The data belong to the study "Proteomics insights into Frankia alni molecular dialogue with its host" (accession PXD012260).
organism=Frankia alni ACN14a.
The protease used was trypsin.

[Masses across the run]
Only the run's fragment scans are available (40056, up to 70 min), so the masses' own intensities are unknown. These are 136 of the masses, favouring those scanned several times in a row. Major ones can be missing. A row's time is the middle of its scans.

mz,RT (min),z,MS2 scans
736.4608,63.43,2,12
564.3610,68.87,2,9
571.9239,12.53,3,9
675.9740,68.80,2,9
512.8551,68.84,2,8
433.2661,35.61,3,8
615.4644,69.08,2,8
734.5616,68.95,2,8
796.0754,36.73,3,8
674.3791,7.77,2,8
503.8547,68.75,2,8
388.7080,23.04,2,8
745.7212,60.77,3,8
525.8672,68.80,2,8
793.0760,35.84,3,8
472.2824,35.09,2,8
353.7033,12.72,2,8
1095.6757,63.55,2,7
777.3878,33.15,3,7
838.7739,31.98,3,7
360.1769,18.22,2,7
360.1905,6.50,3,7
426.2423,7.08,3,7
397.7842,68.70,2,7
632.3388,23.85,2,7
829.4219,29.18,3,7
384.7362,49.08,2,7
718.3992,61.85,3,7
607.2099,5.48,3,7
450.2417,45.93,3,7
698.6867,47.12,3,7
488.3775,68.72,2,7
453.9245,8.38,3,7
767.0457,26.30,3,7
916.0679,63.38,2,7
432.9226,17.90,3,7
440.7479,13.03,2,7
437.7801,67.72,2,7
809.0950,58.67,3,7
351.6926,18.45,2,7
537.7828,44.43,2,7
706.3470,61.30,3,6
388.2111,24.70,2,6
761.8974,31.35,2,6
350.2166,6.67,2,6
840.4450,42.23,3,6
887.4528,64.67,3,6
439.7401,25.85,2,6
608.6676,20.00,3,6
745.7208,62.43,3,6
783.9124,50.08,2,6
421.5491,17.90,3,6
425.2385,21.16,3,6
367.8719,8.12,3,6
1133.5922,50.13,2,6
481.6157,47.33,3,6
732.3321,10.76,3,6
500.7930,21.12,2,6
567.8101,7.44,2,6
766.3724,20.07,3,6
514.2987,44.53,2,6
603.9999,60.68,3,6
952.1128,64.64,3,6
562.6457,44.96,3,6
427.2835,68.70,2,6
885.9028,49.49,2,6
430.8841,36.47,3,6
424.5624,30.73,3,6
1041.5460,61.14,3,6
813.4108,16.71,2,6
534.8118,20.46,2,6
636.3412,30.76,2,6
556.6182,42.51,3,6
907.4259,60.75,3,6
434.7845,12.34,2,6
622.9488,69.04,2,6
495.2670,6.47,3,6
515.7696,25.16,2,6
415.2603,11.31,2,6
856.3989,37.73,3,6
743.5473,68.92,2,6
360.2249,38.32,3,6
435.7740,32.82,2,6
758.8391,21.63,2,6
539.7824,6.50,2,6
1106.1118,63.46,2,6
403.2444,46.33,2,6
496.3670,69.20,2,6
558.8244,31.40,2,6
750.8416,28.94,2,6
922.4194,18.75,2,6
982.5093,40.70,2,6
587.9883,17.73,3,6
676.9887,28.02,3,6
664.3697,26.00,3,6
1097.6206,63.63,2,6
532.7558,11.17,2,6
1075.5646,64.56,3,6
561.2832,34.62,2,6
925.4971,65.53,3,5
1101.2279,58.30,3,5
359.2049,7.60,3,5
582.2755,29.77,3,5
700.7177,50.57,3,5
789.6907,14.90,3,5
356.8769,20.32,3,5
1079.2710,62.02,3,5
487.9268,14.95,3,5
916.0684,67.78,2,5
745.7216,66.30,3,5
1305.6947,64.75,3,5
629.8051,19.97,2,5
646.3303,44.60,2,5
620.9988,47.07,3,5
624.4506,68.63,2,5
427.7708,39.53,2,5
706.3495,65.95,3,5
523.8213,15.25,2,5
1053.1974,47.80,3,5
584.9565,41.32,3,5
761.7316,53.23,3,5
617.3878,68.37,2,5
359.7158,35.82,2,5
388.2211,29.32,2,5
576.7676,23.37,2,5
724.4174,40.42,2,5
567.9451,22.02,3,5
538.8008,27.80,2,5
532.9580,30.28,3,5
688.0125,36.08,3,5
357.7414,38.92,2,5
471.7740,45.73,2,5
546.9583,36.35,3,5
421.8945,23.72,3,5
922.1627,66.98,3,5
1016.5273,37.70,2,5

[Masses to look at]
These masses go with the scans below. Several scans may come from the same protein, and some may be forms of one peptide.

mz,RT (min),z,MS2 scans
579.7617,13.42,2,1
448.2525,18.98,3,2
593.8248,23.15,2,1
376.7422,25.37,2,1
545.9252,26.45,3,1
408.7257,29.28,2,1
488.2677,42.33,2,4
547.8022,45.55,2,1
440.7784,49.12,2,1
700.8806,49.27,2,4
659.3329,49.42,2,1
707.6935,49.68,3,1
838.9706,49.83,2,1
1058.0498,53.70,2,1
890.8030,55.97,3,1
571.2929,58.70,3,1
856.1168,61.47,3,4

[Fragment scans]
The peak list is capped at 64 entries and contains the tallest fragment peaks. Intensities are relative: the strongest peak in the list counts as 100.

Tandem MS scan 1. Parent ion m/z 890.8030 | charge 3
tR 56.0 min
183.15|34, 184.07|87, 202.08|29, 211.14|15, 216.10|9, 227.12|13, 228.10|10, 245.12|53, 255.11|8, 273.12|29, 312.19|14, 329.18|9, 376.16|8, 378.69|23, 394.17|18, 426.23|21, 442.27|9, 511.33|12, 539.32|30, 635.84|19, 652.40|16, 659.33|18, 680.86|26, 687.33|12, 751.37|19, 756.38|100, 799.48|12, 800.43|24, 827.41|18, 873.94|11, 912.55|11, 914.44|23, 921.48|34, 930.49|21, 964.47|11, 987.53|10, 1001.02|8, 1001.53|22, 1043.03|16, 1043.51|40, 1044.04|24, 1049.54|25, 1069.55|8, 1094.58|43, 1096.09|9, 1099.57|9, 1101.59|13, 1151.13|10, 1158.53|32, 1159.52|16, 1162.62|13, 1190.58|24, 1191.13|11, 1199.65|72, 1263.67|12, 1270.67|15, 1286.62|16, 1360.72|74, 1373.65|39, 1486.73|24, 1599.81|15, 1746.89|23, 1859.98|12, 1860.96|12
Fragment matches: [(183.15, "internal PI-CO"), (184.07, "b3-H2O"), (202.08, "b3"), (211.14, "internal PI"), (216.10, "internal TN"), (245.12, "a4"), (255.11, "b4-H2O"), (273.12, "b4"), (312.19, "internal PIT"), (329.18, "internal ITN"), (378.69, "y6²⁺"), (426.23, "internal PITN"), (442.27, "internal ITNI"), (539.32, "internal PITNI"), (652.40, "internal PITNII"), (659.33, "y5"), (687.33, "y12²⁺"), (756.38, "y6"), (827.41, "y7"), (873.94, "y15²⁺"), (914.44, "y8"), (921.48, "y16-H2O²⁺"), (930.49, "y16²⁺"), (1044.04, "y18²⁺"), (1094.58, "y19²⁺"), (1151.13, "y20²⁺"), (1158.53, "y10"), (1191.13, "y21-NH3²⁺"), (1199.65, "y21²⁺"), (1263.67, "y23²⁺"), (1286.62, "y11"), (1373.65, "y12"), (1486.73, "y13"), (1599.81, "y14"), (1746.89, "y15"), (1859.98, "y16")]
Call: GSGAPITNIIFLLSKDESAPPSYHR
Match probability: 99%
From: MABP domain-containing protein (FRAAL0413, Q0RTL0)

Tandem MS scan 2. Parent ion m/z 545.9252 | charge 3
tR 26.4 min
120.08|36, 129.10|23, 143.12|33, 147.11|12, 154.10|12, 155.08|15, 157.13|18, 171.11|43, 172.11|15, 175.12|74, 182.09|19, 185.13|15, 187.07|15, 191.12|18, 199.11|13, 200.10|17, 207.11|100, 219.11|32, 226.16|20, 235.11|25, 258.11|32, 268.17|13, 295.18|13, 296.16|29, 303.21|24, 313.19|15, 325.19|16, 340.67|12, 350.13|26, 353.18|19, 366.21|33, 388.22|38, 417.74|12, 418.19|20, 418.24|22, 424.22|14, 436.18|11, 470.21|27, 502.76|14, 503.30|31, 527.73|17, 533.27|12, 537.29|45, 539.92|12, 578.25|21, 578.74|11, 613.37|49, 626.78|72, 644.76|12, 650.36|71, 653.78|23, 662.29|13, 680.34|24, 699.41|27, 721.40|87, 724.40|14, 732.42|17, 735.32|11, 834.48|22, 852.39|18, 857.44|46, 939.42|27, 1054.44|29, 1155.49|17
Fragment matches: [(120.08, "F immonium"), (172.11, "a2"), (175.12, "y1"), (182.09, "b2-H2O"), (200.10, "b2"), (295.18, "b3-H2O"), (296.16, "b3-NH3"), (313.19, "b3"), (340.67, "y5²⁺"), (366.21, "b4-H2O"), (418.24, "y3"), (470.21, "y8²⁺"), (527.73, "y9²⁺"), (533.27, "y4"), (539.92, "parent-H2O³⁺"), (578.25, "y10²⁺"), (626.78, "y11²⁺"), (653.78, "y12-NH3²⁺"), (662.29, "y12²⁺"), (680.34, "y5"), (852.39, "y7"), (939.42, "y8"), (1054.44, "y9"), (1155.49, "y10")]
Call: QALAPTDSGDFDKDR
Match probability: 99%
From: Cytochrome P450 (FRAAL2894, Q0RLR6)

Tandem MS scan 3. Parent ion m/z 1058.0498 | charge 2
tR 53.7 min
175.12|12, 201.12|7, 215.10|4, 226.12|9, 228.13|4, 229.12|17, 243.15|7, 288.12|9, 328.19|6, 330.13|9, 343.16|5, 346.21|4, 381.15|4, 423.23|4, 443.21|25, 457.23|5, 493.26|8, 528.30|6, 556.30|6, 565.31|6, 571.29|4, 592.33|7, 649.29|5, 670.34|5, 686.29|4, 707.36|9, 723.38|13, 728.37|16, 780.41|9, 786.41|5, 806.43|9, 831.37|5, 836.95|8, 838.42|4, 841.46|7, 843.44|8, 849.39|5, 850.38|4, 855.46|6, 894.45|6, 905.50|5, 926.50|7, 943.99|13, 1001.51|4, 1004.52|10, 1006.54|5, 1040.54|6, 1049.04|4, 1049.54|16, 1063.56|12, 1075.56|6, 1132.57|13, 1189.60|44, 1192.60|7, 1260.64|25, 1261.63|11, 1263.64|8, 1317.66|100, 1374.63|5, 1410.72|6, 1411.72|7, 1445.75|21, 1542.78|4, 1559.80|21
Fragment matches: [(175.12, "y1"), (201.12, "a2"), (215.10, "internal DV"), (228.13, "internal LN"), (229.12, "b2"), (243.15, "internal NK"), (328.19, "b3"), (330.13, "internal DVD"), (343.16, "internal DLN"), (423.23, "y3"), (443.21, "b4"), (528.30, "a5"), (556.30, "b5"), (565.31, "y5"), (670.34, "b6"), (723.38, "y14²⁺"), (728.37, "y6"), (780.41, "y15²⁺"), (836.95, "y16²⁺"), (838.42, "b8-NH3"), (841.46, "y7"), (855.46, "b8"), (894.45, "y17²⁺"), (926.50, "b9"), (943.99, "y18²⁺"), (1001.51, "y19²⁺"), (1004.52, "y8"), (1040.54, "b11"), (1049.04, "parent-H2O²⁺"), (1049.54, "parent-NH3²⁺"), (1075.56, "y9"), (1132.57, "y10"), (1189.60, "y11"), (1260.64, "y12"), (1317.66, "y13"), (1445.75, "y14"), (1542.78, "y15-NH3"), (1559.80, "y15")]
Call: IDVDLNKGAGGAYIYAAFTR
Match probability: 99%
From: MABP domain-containing protein (FRAAL0413, Q0RTL0)

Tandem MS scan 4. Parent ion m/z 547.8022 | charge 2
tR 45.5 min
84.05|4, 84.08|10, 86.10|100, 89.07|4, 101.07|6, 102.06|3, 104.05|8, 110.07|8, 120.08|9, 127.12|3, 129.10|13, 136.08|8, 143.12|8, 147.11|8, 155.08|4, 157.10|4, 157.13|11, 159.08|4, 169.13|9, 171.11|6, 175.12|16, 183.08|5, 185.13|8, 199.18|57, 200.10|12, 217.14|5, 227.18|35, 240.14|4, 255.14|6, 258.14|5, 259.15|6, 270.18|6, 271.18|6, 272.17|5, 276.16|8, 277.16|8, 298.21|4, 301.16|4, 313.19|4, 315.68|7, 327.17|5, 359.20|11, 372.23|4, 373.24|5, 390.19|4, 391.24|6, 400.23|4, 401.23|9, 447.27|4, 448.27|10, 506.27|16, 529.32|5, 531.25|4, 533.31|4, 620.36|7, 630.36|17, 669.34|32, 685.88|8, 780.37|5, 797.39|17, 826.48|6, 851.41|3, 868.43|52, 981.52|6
Fragment matches: [(84.05, "Q-NH3 immonium"), (86.10, "L/I immonium"), (101.07, "Q immonium"), (120.08, "F immonium"), (136.08, "Y immonium"), (157.13, "internal LA-CO"), (175.12, "y1"), (185.13, "internal LA"), (199.18, "a2"), (200.10, "internal AQ"), (227.18, "b2"), (255.14, "y2-NH3"), (272.17, "y2"), (298.21, "b3"), (313.19, "internal LAQ"), (359.20, "y3"), (506.27, "y4"), (669.34, "y5"), (780.37, "y6-NH3"), (797.39, "y6"), (851.41, "y7-NH3"), (868.43, "y7"), (981.52, "y8")]
Call: LLAQYFSPR
Match probability: 99%
From: Cytochrome P450 (FRAAL2894, Q0RLR6)

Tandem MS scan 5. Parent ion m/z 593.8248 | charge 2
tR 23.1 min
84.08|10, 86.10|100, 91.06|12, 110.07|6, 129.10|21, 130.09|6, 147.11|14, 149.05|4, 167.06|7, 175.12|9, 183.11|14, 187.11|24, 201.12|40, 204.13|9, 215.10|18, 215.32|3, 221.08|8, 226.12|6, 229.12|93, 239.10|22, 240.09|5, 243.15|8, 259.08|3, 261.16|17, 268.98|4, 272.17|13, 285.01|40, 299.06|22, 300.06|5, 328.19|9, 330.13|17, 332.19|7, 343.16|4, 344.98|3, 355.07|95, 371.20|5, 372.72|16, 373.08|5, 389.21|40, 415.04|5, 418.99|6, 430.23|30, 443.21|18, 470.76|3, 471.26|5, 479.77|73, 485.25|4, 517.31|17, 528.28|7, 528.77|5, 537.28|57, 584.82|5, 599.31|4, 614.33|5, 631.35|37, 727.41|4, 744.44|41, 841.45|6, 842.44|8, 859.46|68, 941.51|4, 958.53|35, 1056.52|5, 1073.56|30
Fragment matches: [(84.08, "K-NH3 immonium"), (86.10, "L/I immonium"), (129.10, "y1-H2O"), (130.09, "y1-NH3"), (147.11, "y1"), (187.11, "y2-NH3"), (201.12, "a2"), (204.13, "y2"), (215.10, "internal DV"), (229.12, "b2"), (243.15, "y3-H2O"), (261.16, "y3"), (328.19, "b3"), (330.13, "internal DVD"), (332.19, "y4"), (343.16, "internal DLN"), (371.20, "internal NKGA"), (372.72, "y8²⁺"), (389.21, "y5"), (430.23, "y9²⁺"), (443.21, "b4"), (470.76, "y10-H2O²⁺"), (471.26, "y10-NH3²⁺"), (479.77, "y10²⁺"), (517.31, "y6"), (528.28, "y11-H2O²⁺"), (528.77, "y11-NH3²⁺"), (537.28, "y11²⁺"), (584.82, "parent-H2O²⁺"), (614.33, "y7-NH3"), (631.35, "y7"), (727.41, "y8-NH3"), (744.44, "y8"), (841.45, "y9-H2O"), (842.44, "y9-NH3"), (859.46, "y9"), (941.51, "y10-NH3"), (958.53, "y10"), (1056.52, "y11-NH3"), (1073.56, "y11")]
Call: IDVDLNKGAGGK
Match probability: 99%
From: MABP domain-containing protein (FRAAL0413, Q0RTL0)

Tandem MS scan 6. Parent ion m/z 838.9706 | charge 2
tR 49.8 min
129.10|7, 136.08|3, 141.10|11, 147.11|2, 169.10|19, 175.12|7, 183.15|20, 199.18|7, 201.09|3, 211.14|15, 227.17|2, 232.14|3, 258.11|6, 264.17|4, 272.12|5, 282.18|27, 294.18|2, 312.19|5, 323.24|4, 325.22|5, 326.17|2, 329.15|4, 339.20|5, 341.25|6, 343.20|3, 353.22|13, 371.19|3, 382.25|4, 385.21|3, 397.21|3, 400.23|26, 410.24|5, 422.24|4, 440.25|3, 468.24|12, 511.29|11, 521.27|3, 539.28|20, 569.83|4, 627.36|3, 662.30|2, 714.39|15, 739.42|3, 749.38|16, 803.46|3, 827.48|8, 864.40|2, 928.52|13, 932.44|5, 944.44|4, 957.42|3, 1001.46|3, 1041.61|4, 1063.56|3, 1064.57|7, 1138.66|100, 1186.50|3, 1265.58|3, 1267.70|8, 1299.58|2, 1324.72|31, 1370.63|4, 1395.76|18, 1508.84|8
Fragment matches: [(141.10, "a2"), (169.10, "b2"), (175.12, "y1"), (183.15, "internal PL-CO"), (211.14, "internal PL"), (232.14, "y2"), (258.11, "internal AGE"), (264.17, "b3-H2O"), (282.18, "b3"), (294.18, "internal PLT-H2O"), (312.19, "internal PLT"), (325.22, "a4"), (339.20, "internal PLAG"), (353.22, "b4"), (371.19, "internal LAGE"), (382.25, "a5"), (397.21, "internal GEPL"), (400.23, "y4"), (410.24, "b5"), (468.24, "internal PLAGE"), (511.29, "a6"), (521.27, "b6-H2O"), (539.28, "b6"), (569.83, "y11²⁺"), (627.36, "y6"), (714.39, "y7"), (803.46, "y16²⁺"), (827.48, "y8"), (928.52, "y9"), (1041.61, "y10"), (1138.66, "y11"), (1267.70, "y12"), (1324.72, "y13"), (1395.76, "y14"), (1508.84, "y15")]
Call: APLAGEPLTISNIPAGR
Match probability: 99%
From: Chorismate mutase domain-containing protein (FRAAL6068, Q0RCY2)
Further peaks fit a co-eluting peptide: LLDGVQPGSYLALNDGTHGEDVDK/3 at m/z 838.41, with y1 147.11, b2 227.17, y6 662.30, y9 957.42, y11 1186.50, y12 1299.58

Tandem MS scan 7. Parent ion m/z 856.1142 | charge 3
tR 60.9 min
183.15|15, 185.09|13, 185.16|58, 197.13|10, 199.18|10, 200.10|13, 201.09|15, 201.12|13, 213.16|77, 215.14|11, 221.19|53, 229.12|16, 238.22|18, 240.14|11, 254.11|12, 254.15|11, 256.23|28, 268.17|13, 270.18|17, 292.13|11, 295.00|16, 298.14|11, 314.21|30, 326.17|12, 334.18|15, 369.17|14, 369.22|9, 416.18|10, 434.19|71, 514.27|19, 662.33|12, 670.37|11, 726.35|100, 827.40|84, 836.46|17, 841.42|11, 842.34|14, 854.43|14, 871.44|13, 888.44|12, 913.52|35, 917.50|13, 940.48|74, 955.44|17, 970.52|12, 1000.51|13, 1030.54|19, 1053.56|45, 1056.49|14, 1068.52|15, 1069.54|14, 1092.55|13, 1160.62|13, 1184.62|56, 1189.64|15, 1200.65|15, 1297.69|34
Fragment matches: no assignments
Call: no reliable match

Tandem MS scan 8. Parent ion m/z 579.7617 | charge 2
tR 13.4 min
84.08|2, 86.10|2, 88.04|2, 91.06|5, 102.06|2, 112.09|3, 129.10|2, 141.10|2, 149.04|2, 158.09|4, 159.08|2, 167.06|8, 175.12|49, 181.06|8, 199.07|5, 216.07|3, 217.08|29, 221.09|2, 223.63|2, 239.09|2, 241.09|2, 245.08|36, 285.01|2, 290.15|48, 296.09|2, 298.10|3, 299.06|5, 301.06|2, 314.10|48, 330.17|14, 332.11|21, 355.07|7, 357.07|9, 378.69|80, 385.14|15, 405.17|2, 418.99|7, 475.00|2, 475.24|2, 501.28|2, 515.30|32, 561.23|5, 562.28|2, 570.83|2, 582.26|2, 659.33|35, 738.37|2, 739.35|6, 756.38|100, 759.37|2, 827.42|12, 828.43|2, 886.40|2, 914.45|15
Compared with scan 1, the neutral mass is about 1511.88 Da lighter. The peaks in common include that scan's y5, y6, y6²⁺, y7 and y8.
Fragment matches: [(88.04, "a1"), (102.06, "E immonium"), (112.09, "R-NH3 immonium"), (158.09, "y1-NH3"), (159.08, "internal SA"), (175.12, "y1"), (217.08, "a2"), (245.08, "b2"), (314.10, "b3-H2O"), (330.17, "y5²⁺"), (332.11, "b3"), (378.69, "y6²⁺"), (385.14, "b4-H2O"), (475.24, "y3"), (659.33, "y5"), (738.37, "y6-H2O"), (739.35, "y6-NH3"), (756.38, "y6"), (827.42, "y7"), (914.45, "y8")]
Call: DESAPPSYHR
Match probability: 99%
From: MABP domain-containing protein (FRAAL0413, Q0RTL0)

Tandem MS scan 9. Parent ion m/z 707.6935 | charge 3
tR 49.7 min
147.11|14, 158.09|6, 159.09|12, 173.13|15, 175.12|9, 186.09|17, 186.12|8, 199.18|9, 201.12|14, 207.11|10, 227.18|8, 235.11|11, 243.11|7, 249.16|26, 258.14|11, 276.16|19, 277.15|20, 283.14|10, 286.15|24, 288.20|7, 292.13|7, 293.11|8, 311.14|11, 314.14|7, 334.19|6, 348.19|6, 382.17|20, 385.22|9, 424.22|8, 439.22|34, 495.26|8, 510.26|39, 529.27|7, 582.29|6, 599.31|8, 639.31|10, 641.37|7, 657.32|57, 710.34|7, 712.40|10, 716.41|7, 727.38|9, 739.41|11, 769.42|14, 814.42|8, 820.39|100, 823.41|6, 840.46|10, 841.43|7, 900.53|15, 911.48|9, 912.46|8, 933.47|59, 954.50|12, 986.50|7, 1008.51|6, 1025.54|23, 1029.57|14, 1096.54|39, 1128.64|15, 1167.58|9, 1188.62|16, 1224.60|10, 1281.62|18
Fragment matches: [(147.11, "y1"), (158.09, "internal NA-CO"), (186.09, "internal NA"), (186.12, "internal GK"), (207.11, "internal AY-CO"), (235.11, "internal AY"), (243.11, "internal NAG"), (249.16, "internal YL-CO"), (258.14, "y2-H2O"), (276.16, "y2"), (277.15, "internal YL"), (283.14, "internal YF-CO"), (292.13, "internal GAY"), (311.14, "internal YF"), (314.14, "internal NAGA"), (348.19, "b7-NH3²⁺"), (382.17, "internal YFA"), (385.22, "b8²⁺"), (424.22, "internal LYF"), (439.22, "y3"), (495.26, "internal LYFA"), (510.26, "y4"), (639.31, "y5-H2O"), (641.37, "b6"), (657.32, "y5"), (712.40, "b7"), (769.42, "b8"), (820.39, "y6"), (840.46, "b9"), (933.47, "y7"), (954.50, "b11"), (1008.51, "b12-NH3"), (1025.54, "b12"), (1096.54, "y8"), (1167.58, "y9"), (1188.62, "b13"), (1224.60, "y10"), (1281.62, "y11")]
Call: IGKDLNAGAGGAYLYFAYEK
Match probability: 99%
From: MABP domain-containing protein (FRAAL0413, Q0RTL0)

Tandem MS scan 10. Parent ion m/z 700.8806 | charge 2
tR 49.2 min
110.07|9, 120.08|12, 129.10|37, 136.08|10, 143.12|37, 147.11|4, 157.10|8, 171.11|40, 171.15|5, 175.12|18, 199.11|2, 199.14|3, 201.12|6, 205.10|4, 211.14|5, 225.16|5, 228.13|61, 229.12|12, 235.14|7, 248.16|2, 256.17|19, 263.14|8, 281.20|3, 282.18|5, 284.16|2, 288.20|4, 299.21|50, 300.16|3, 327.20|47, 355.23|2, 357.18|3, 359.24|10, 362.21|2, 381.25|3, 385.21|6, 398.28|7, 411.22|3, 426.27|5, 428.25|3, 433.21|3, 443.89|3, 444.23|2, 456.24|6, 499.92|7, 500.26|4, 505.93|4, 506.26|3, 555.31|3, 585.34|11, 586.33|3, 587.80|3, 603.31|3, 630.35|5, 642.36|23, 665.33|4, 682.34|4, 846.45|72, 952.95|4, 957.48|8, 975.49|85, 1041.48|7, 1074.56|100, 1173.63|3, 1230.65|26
Fragment matches: no assignments
Call: unidentified

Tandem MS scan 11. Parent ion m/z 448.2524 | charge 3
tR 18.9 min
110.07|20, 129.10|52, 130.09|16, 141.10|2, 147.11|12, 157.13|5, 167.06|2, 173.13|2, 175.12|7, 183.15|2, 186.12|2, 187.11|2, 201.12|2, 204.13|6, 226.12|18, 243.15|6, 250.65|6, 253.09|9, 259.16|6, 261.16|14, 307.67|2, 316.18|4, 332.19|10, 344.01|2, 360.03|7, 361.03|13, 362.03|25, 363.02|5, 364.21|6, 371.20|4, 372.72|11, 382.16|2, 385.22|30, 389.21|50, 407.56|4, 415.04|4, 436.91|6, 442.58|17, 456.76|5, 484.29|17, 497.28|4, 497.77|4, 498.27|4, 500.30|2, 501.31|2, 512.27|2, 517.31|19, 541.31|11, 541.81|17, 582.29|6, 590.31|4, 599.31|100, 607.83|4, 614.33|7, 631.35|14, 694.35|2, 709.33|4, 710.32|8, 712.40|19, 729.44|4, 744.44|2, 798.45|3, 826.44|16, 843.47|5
Compared with scan 5, this peptide measures about 156.10 Da heavier. The peaks in common include scan 5's y2, y3, y4, y5, y6, y7, y8 and y8²⁺. Shifted by that mass: that scan's b2 to 385.22 (b3 here), b3 to 484.29 (b4 here), b4 to 599.31 (b5 here).
Fragment matches: [(129.10, "y1-H2O"), (130.09, "y1-NH3"), (147.11, "y1"), (186.12, "y2-H2O"), (187.11, "y2-NH3"), (204.13, "y2"), (243.15, "y3-H2O"), (250.65, "y6-NH3²⁺"), (259.16, "y6²⁺"), (261.16, "y3"), (307.67, "y7-NH3²⁺"), (316.18, "y7²⁺"), (332.19, "y4"), (364.21, "y8-NH3²⁺"), (371.20, "internal NKGA"), (372.72, "y8²⁺"), (385.22, "b3"), (389.21, "y5"), (442.58, "parent-NH3³⁺"), (484.29, "b4"), (497.28, "b9-H2O²⁺"), (497.77, "b9-NH3²⁺"), (498.27, "b9-NH3²⁺ 13C"), (517.31, "y6"), (582.29, "b5-NH3"), (590.31, "b12-NH3²⁺"), (599.31, "b5"), (614.33, "y7-NH3"), (631.35, "y7"), (712.40, "b6"), (744.44, "y8"), (798.45, "a7"), (826.44, "b7")]
Call: RIDVDLNKGAGGK
Match probability: 99%
From: MABP domain-containing protein (FRAAL0413, Q0RTL0)

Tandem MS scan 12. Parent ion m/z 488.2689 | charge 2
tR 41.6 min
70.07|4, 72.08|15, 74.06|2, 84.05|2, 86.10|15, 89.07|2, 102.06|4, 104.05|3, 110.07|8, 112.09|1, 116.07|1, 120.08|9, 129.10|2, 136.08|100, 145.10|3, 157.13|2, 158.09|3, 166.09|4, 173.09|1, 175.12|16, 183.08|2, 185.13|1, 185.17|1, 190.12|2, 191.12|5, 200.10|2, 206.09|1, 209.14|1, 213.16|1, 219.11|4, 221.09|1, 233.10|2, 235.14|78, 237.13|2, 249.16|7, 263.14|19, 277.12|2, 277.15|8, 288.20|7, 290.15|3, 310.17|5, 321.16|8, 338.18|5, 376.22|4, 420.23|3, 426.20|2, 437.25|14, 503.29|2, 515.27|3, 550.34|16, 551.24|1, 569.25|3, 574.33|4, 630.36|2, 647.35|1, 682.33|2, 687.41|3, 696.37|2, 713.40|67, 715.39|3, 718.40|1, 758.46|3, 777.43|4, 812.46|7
Fragment matches: [(72.08, "V immonium"), (86.10, "L/I immonium"), (112.09, "R-NH3 immonium"), (136.08, "Y immonium"), (158.09, "y1-NH3"), (175.12, "y1"), (185.17, "internal LV-CO"), (213.16, "internal LV"), (235.14, "a2"), (249.16, "internal YL-CO"), (263.14, "b2"), (277.15, "internal YL"), (321.16, "y2-NH3"), (338.18, "y2"), (376.22, "internal VYL"), (420.23, "y3-NH3"), (426.20, "b3"), (437.25, "y3"), (550.34, "y4"), (696.37, "y5-NH3"), (713.40, "y5"), (812.46, "y6")]
Call: YVYLVYR
Match probability: 99%
From: MABP domain-containing protein (FRAAL0413, Q0RTL0)
Further peaks fit a co-eluting peptide: AFALATVAGR/2 at m/z 488.78, with b2 219.11, b3 290.15, y5 503.29, y6 574.33, y7 687.41, y8 758.46

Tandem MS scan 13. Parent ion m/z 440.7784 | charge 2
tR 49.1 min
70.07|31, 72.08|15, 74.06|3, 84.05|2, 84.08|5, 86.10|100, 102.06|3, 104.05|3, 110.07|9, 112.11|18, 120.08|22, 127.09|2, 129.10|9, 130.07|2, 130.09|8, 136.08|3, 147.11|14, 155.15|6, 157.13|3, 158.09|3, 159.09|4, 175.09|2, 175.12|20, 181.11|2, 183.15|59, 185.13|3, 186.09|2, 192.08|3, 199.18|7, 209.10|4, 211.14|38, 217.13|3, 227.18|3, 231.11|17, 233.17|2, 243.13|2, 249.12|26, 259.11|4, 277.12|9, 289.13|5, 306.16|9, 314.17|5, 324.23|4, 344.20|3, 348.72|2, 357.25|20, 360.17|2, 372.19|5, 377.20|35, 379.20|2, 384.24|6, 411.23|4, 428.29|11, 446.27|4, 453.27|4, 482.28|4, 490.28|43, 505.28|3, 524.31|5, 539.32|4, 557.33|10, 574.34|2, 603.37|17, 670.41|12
Fragment matches: no assignments
Call: unidentified

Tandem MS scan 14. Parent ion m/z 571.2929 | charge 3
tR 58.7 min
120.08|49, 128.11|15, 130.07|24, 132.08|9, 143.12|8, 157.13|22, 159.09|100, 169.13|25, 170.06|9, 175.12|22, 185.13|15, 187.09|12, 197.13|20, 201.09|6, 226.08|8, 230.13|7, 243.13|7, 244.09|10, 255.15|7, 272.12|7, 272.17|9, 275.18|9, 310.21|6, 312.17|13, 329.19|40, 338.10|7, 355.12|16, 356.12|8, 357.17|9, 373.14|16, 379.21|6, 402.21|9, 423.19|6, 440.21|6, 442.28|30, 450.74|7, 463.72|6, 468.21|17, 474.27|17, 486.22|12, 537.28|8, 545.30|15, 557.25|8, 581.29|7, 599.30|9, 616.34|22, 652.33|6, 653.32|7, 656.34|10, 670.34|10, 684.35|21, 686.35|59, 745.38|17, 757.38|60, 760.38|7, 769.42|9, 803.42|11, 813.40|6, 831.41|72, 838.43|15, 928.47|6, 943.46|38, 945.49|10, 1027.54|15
Fragment matches: [(159.09, "W immonium"), (175.12, "y1"), (226.08, "b2-H2O"), (243.13, "internal EI"), (244.09, "b2"), (255.15, "y2-NH3"), (272.17, "y2"), (312.17, "y3-NH3"), (329.19, "y3"), (355.12, "b3-H2O"), (357.17, "internal NEI"), (373.14, "b3"), (442.28, "y4"), (463.72, "y8-NH3²⁺"), (468.21, "b4-H2O"), (486.22, "b4"), (581.29, "b5-H2O"), (599.30, "b5"), (652.33, "b6-H2O"), (653.32, "b6-NH3"), (670.34, "b6"), (686.35, "y6"), (757.38, "y7"), (769.42, "b7"), (943.46, "y8")]
Call: ENEIIAVWADELGPR
Match probability: 99%
From: Chorismate mutase domain-containing protein (FRAAL6068, Q0RCY2)
Further peaks fit a co-eluting peptide: AIAEALEASLEAAGLER/3 at m/z 571.97, with b2 185.13, y4 474.27, y5 545.30, y6 616.34, y7 745.38

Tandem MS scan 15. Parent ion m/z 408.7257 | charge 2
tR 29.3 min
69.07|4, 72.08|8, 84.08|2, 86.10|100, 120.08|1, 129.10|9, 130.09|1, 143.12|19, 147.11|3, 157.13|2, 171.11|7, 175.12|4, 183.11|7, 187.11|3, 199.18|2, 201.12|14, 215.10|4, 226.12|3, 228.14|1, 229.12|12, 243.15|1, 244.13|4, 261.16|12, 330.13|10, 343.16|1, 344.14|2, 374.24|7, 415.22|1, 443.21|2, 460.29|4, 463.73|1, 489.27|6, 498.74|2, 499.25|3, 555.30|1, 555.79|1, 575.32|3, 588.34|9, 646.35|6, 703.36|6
Against scan 5, the neutral mass is about 370.20 Da lighter. The peaks in common include that scan's b2, b4 and y1. Shifted by that mass: that scan's y7 to 261.16 (y2 here), y8 to 374.24 (y3 here), y9 to 489.27 (y4 here), y10 to 588.34 (y5 here), y11 to 703.36 (y6 here).
Fragment matches: [(72.08, "V immonium"), (84.08, "K-NH3 immonium"), (86.10, "L/I immonium"), (129.10, "y1-H2O"), (130.09, "y1-NH3"), (147.11, "y1"), (187.11, "internal DV-CO"), (201.12, "a2"), (215.10, "internal DV"), (228.14, "internal LN"), (229.12, "b2"), (243.15, "y2-H2O"), (244.13, "y2-NH3"), (261.16, "y2"), (330.13, "internal DVD"), (343.16, "internal DLN"), (374.24, "y3"), (415.22, "a4"), (443.21, "b4"), (489.27, "y4"), (588.34, "y5"), (703.36, "y6")]
Call: IDVDLNK
Match probability: 99%
From: MABP domain-containing protein (FRAAL0413, Q0RTL0)

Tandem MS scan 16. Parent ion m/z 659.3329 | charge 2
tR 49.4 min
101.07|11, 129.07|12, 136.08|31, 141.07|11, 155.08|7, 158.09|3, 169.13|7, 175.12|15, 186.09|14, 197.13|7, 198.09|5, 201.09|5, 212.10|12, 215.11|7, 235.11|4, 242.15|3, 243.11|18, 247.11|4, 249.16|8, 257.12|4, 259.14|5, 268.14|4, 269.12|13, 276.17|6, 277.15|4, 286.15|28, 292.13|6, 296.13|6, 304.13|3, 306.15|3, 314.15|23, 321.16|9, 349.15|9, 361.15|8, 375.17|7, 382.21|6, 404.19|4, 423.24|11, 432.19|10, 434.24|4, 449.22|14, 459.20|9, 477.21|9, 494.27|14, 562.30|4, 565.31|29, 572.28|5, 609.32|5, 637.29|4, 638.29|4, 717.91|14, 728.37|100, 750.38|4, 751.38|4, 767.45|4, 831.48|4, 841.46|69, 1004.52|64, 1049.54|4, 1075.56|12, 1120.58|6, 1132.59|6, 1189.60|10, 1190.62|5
Against scan 3, this peptide measures about 797.43 Da lighter. Recurring here: scan 3's y3, y5, y6, y7, y8, y9, y10 and y11. Moved by the same mass: that scan's b9 to 129.07 (b2 here), b11 to 243.11 (b4 here).
Fragment matches: [(101.07, "a2"), (129.07, "b2"), (136.08, "Y immonium"), (158.09, "a3"), (175.12, "y1"), (186.09, "b3"), (215.11, "a4"), (235.11, "internal AY"), (243.11, "b4"), (249.16, "internal YI-CO"), (257.12, "internal AGGA"), (259.14, "y2-NH3"), (276.17, "y2"), (277.15, "internal YI"), (286.15, "a5"), (292.13, "internal GAY"), (296.13, "b5-H2O"), (306.15, "internal YAA"), (314.15, "b5"), (349.15, "internal GGAY"), (423.24, "y3"), (449.22, "a6"), (459.20, "b6-H2O"), (477.21, "b6"), (494.27, "y4"), (565.31, "y5"), (572.28, "b7-H2O"), (728.37, "y6"), (841.46, "y7"), (1004.52, "y8"), (1075.56, "y9"), (1132.59, "y10"), (1189.60, "y11")]
Call: GAGGAYIYAAFTR
Match probability: 99%
From: MABP domain-containing protein (FRAAL0413, Q0RTL0)

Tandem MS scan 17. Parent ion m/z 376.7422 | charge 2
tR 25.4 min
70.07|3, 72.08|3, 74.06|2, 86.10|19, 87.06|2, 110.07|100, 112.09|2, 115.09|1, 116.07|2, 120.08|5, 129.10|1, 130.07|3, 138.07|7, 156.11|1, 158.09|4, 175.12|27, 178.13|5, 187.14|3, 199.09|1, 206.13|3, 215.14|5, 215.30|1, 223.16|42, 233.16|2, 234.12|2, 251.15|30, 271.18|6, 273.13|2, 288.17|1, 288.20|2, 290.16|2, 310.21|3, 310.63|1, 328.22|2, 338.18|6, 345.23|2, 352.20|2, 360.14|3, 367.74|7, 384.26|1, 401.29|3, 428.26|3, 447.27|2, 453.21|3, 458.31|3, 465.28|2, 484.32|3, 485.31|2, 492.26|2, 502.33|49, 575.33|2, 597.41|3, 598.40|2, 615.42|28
Fragment matches: no assignments
Call: none found

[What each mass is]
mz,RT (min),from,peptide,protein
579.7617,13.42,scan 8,DESAPPSYHR,MABP domain-containing protein (Q0RTL0)
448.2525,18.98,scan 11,RIDVDLNKGAGGK,MABP domain-containing protein (Q0RTL0)
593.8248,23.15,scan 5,IDVDLNKGAGGK,MABP domain-containing protein (Q0RTL0)
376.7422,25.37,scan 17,unknown,-
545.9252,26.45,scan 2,QALAPTDSGDFDKDR,Cytochrome P450 (Q0RLR6)
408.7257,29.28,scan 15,IDVDLNK,MABP domain-containing protein (Q0RTL0)
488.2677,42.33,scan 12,YVYLVYR,MABP domain-containing protein (Q0RTL0)
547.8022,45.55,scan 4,LLAQYFSPR,Cytochrome P450 (Q0RLR6)
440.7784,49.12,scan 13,unknown,-
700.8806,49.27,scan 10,unknown,-
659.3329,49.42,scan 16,GAGGAYIYAAFTR,MABP domain-containing protein (Q0RTL0)
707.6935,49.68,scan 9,IGKDLNAGAGGAYLYFAYEK,MABP domain-containing protein (Q0RTL0)
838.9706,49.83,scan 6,APLAGEPLTISNIPAGR,Chorismate mutase domain-containing protein (Q0RCY2)
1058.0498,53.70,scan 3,IDVDLNKGAGGAYIYAAFTR,MABP domain-containing protein (Q0RTL0)
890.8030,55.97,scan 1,GSGAPITNIIFLLSKDESAPPSYHR,MABP domain-containing protein (Q0RTL0)
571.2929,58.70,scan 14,ENEIIAVWADELGPR,Chorismate mutase domain-containing protein (Q0RCY2)
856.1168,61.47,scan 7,unknown,-

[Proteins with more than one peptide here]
- Scans 1, 3, 5, 8, 9, 11, 12, 15 and 16: 9 peptides of MABP domain-containing protein (FRAAL0413, Q0RTL0). These scans cover residues 23-87 and 116-135 of its 137 residues.
- Scans 2 and 4: 2 peptides of Cytochrome P450 (FRAAL2894, Q0RLR6). These scans cover residues 96-104 and 165-179 of its 402 residues.
- Scans 6 and 14: 2 peptides of Chorismate mutase domain-containing protein (FRAAL6068, Q0RCY2). These scans cover residues 28-44 and 85-99 of its 118 residues.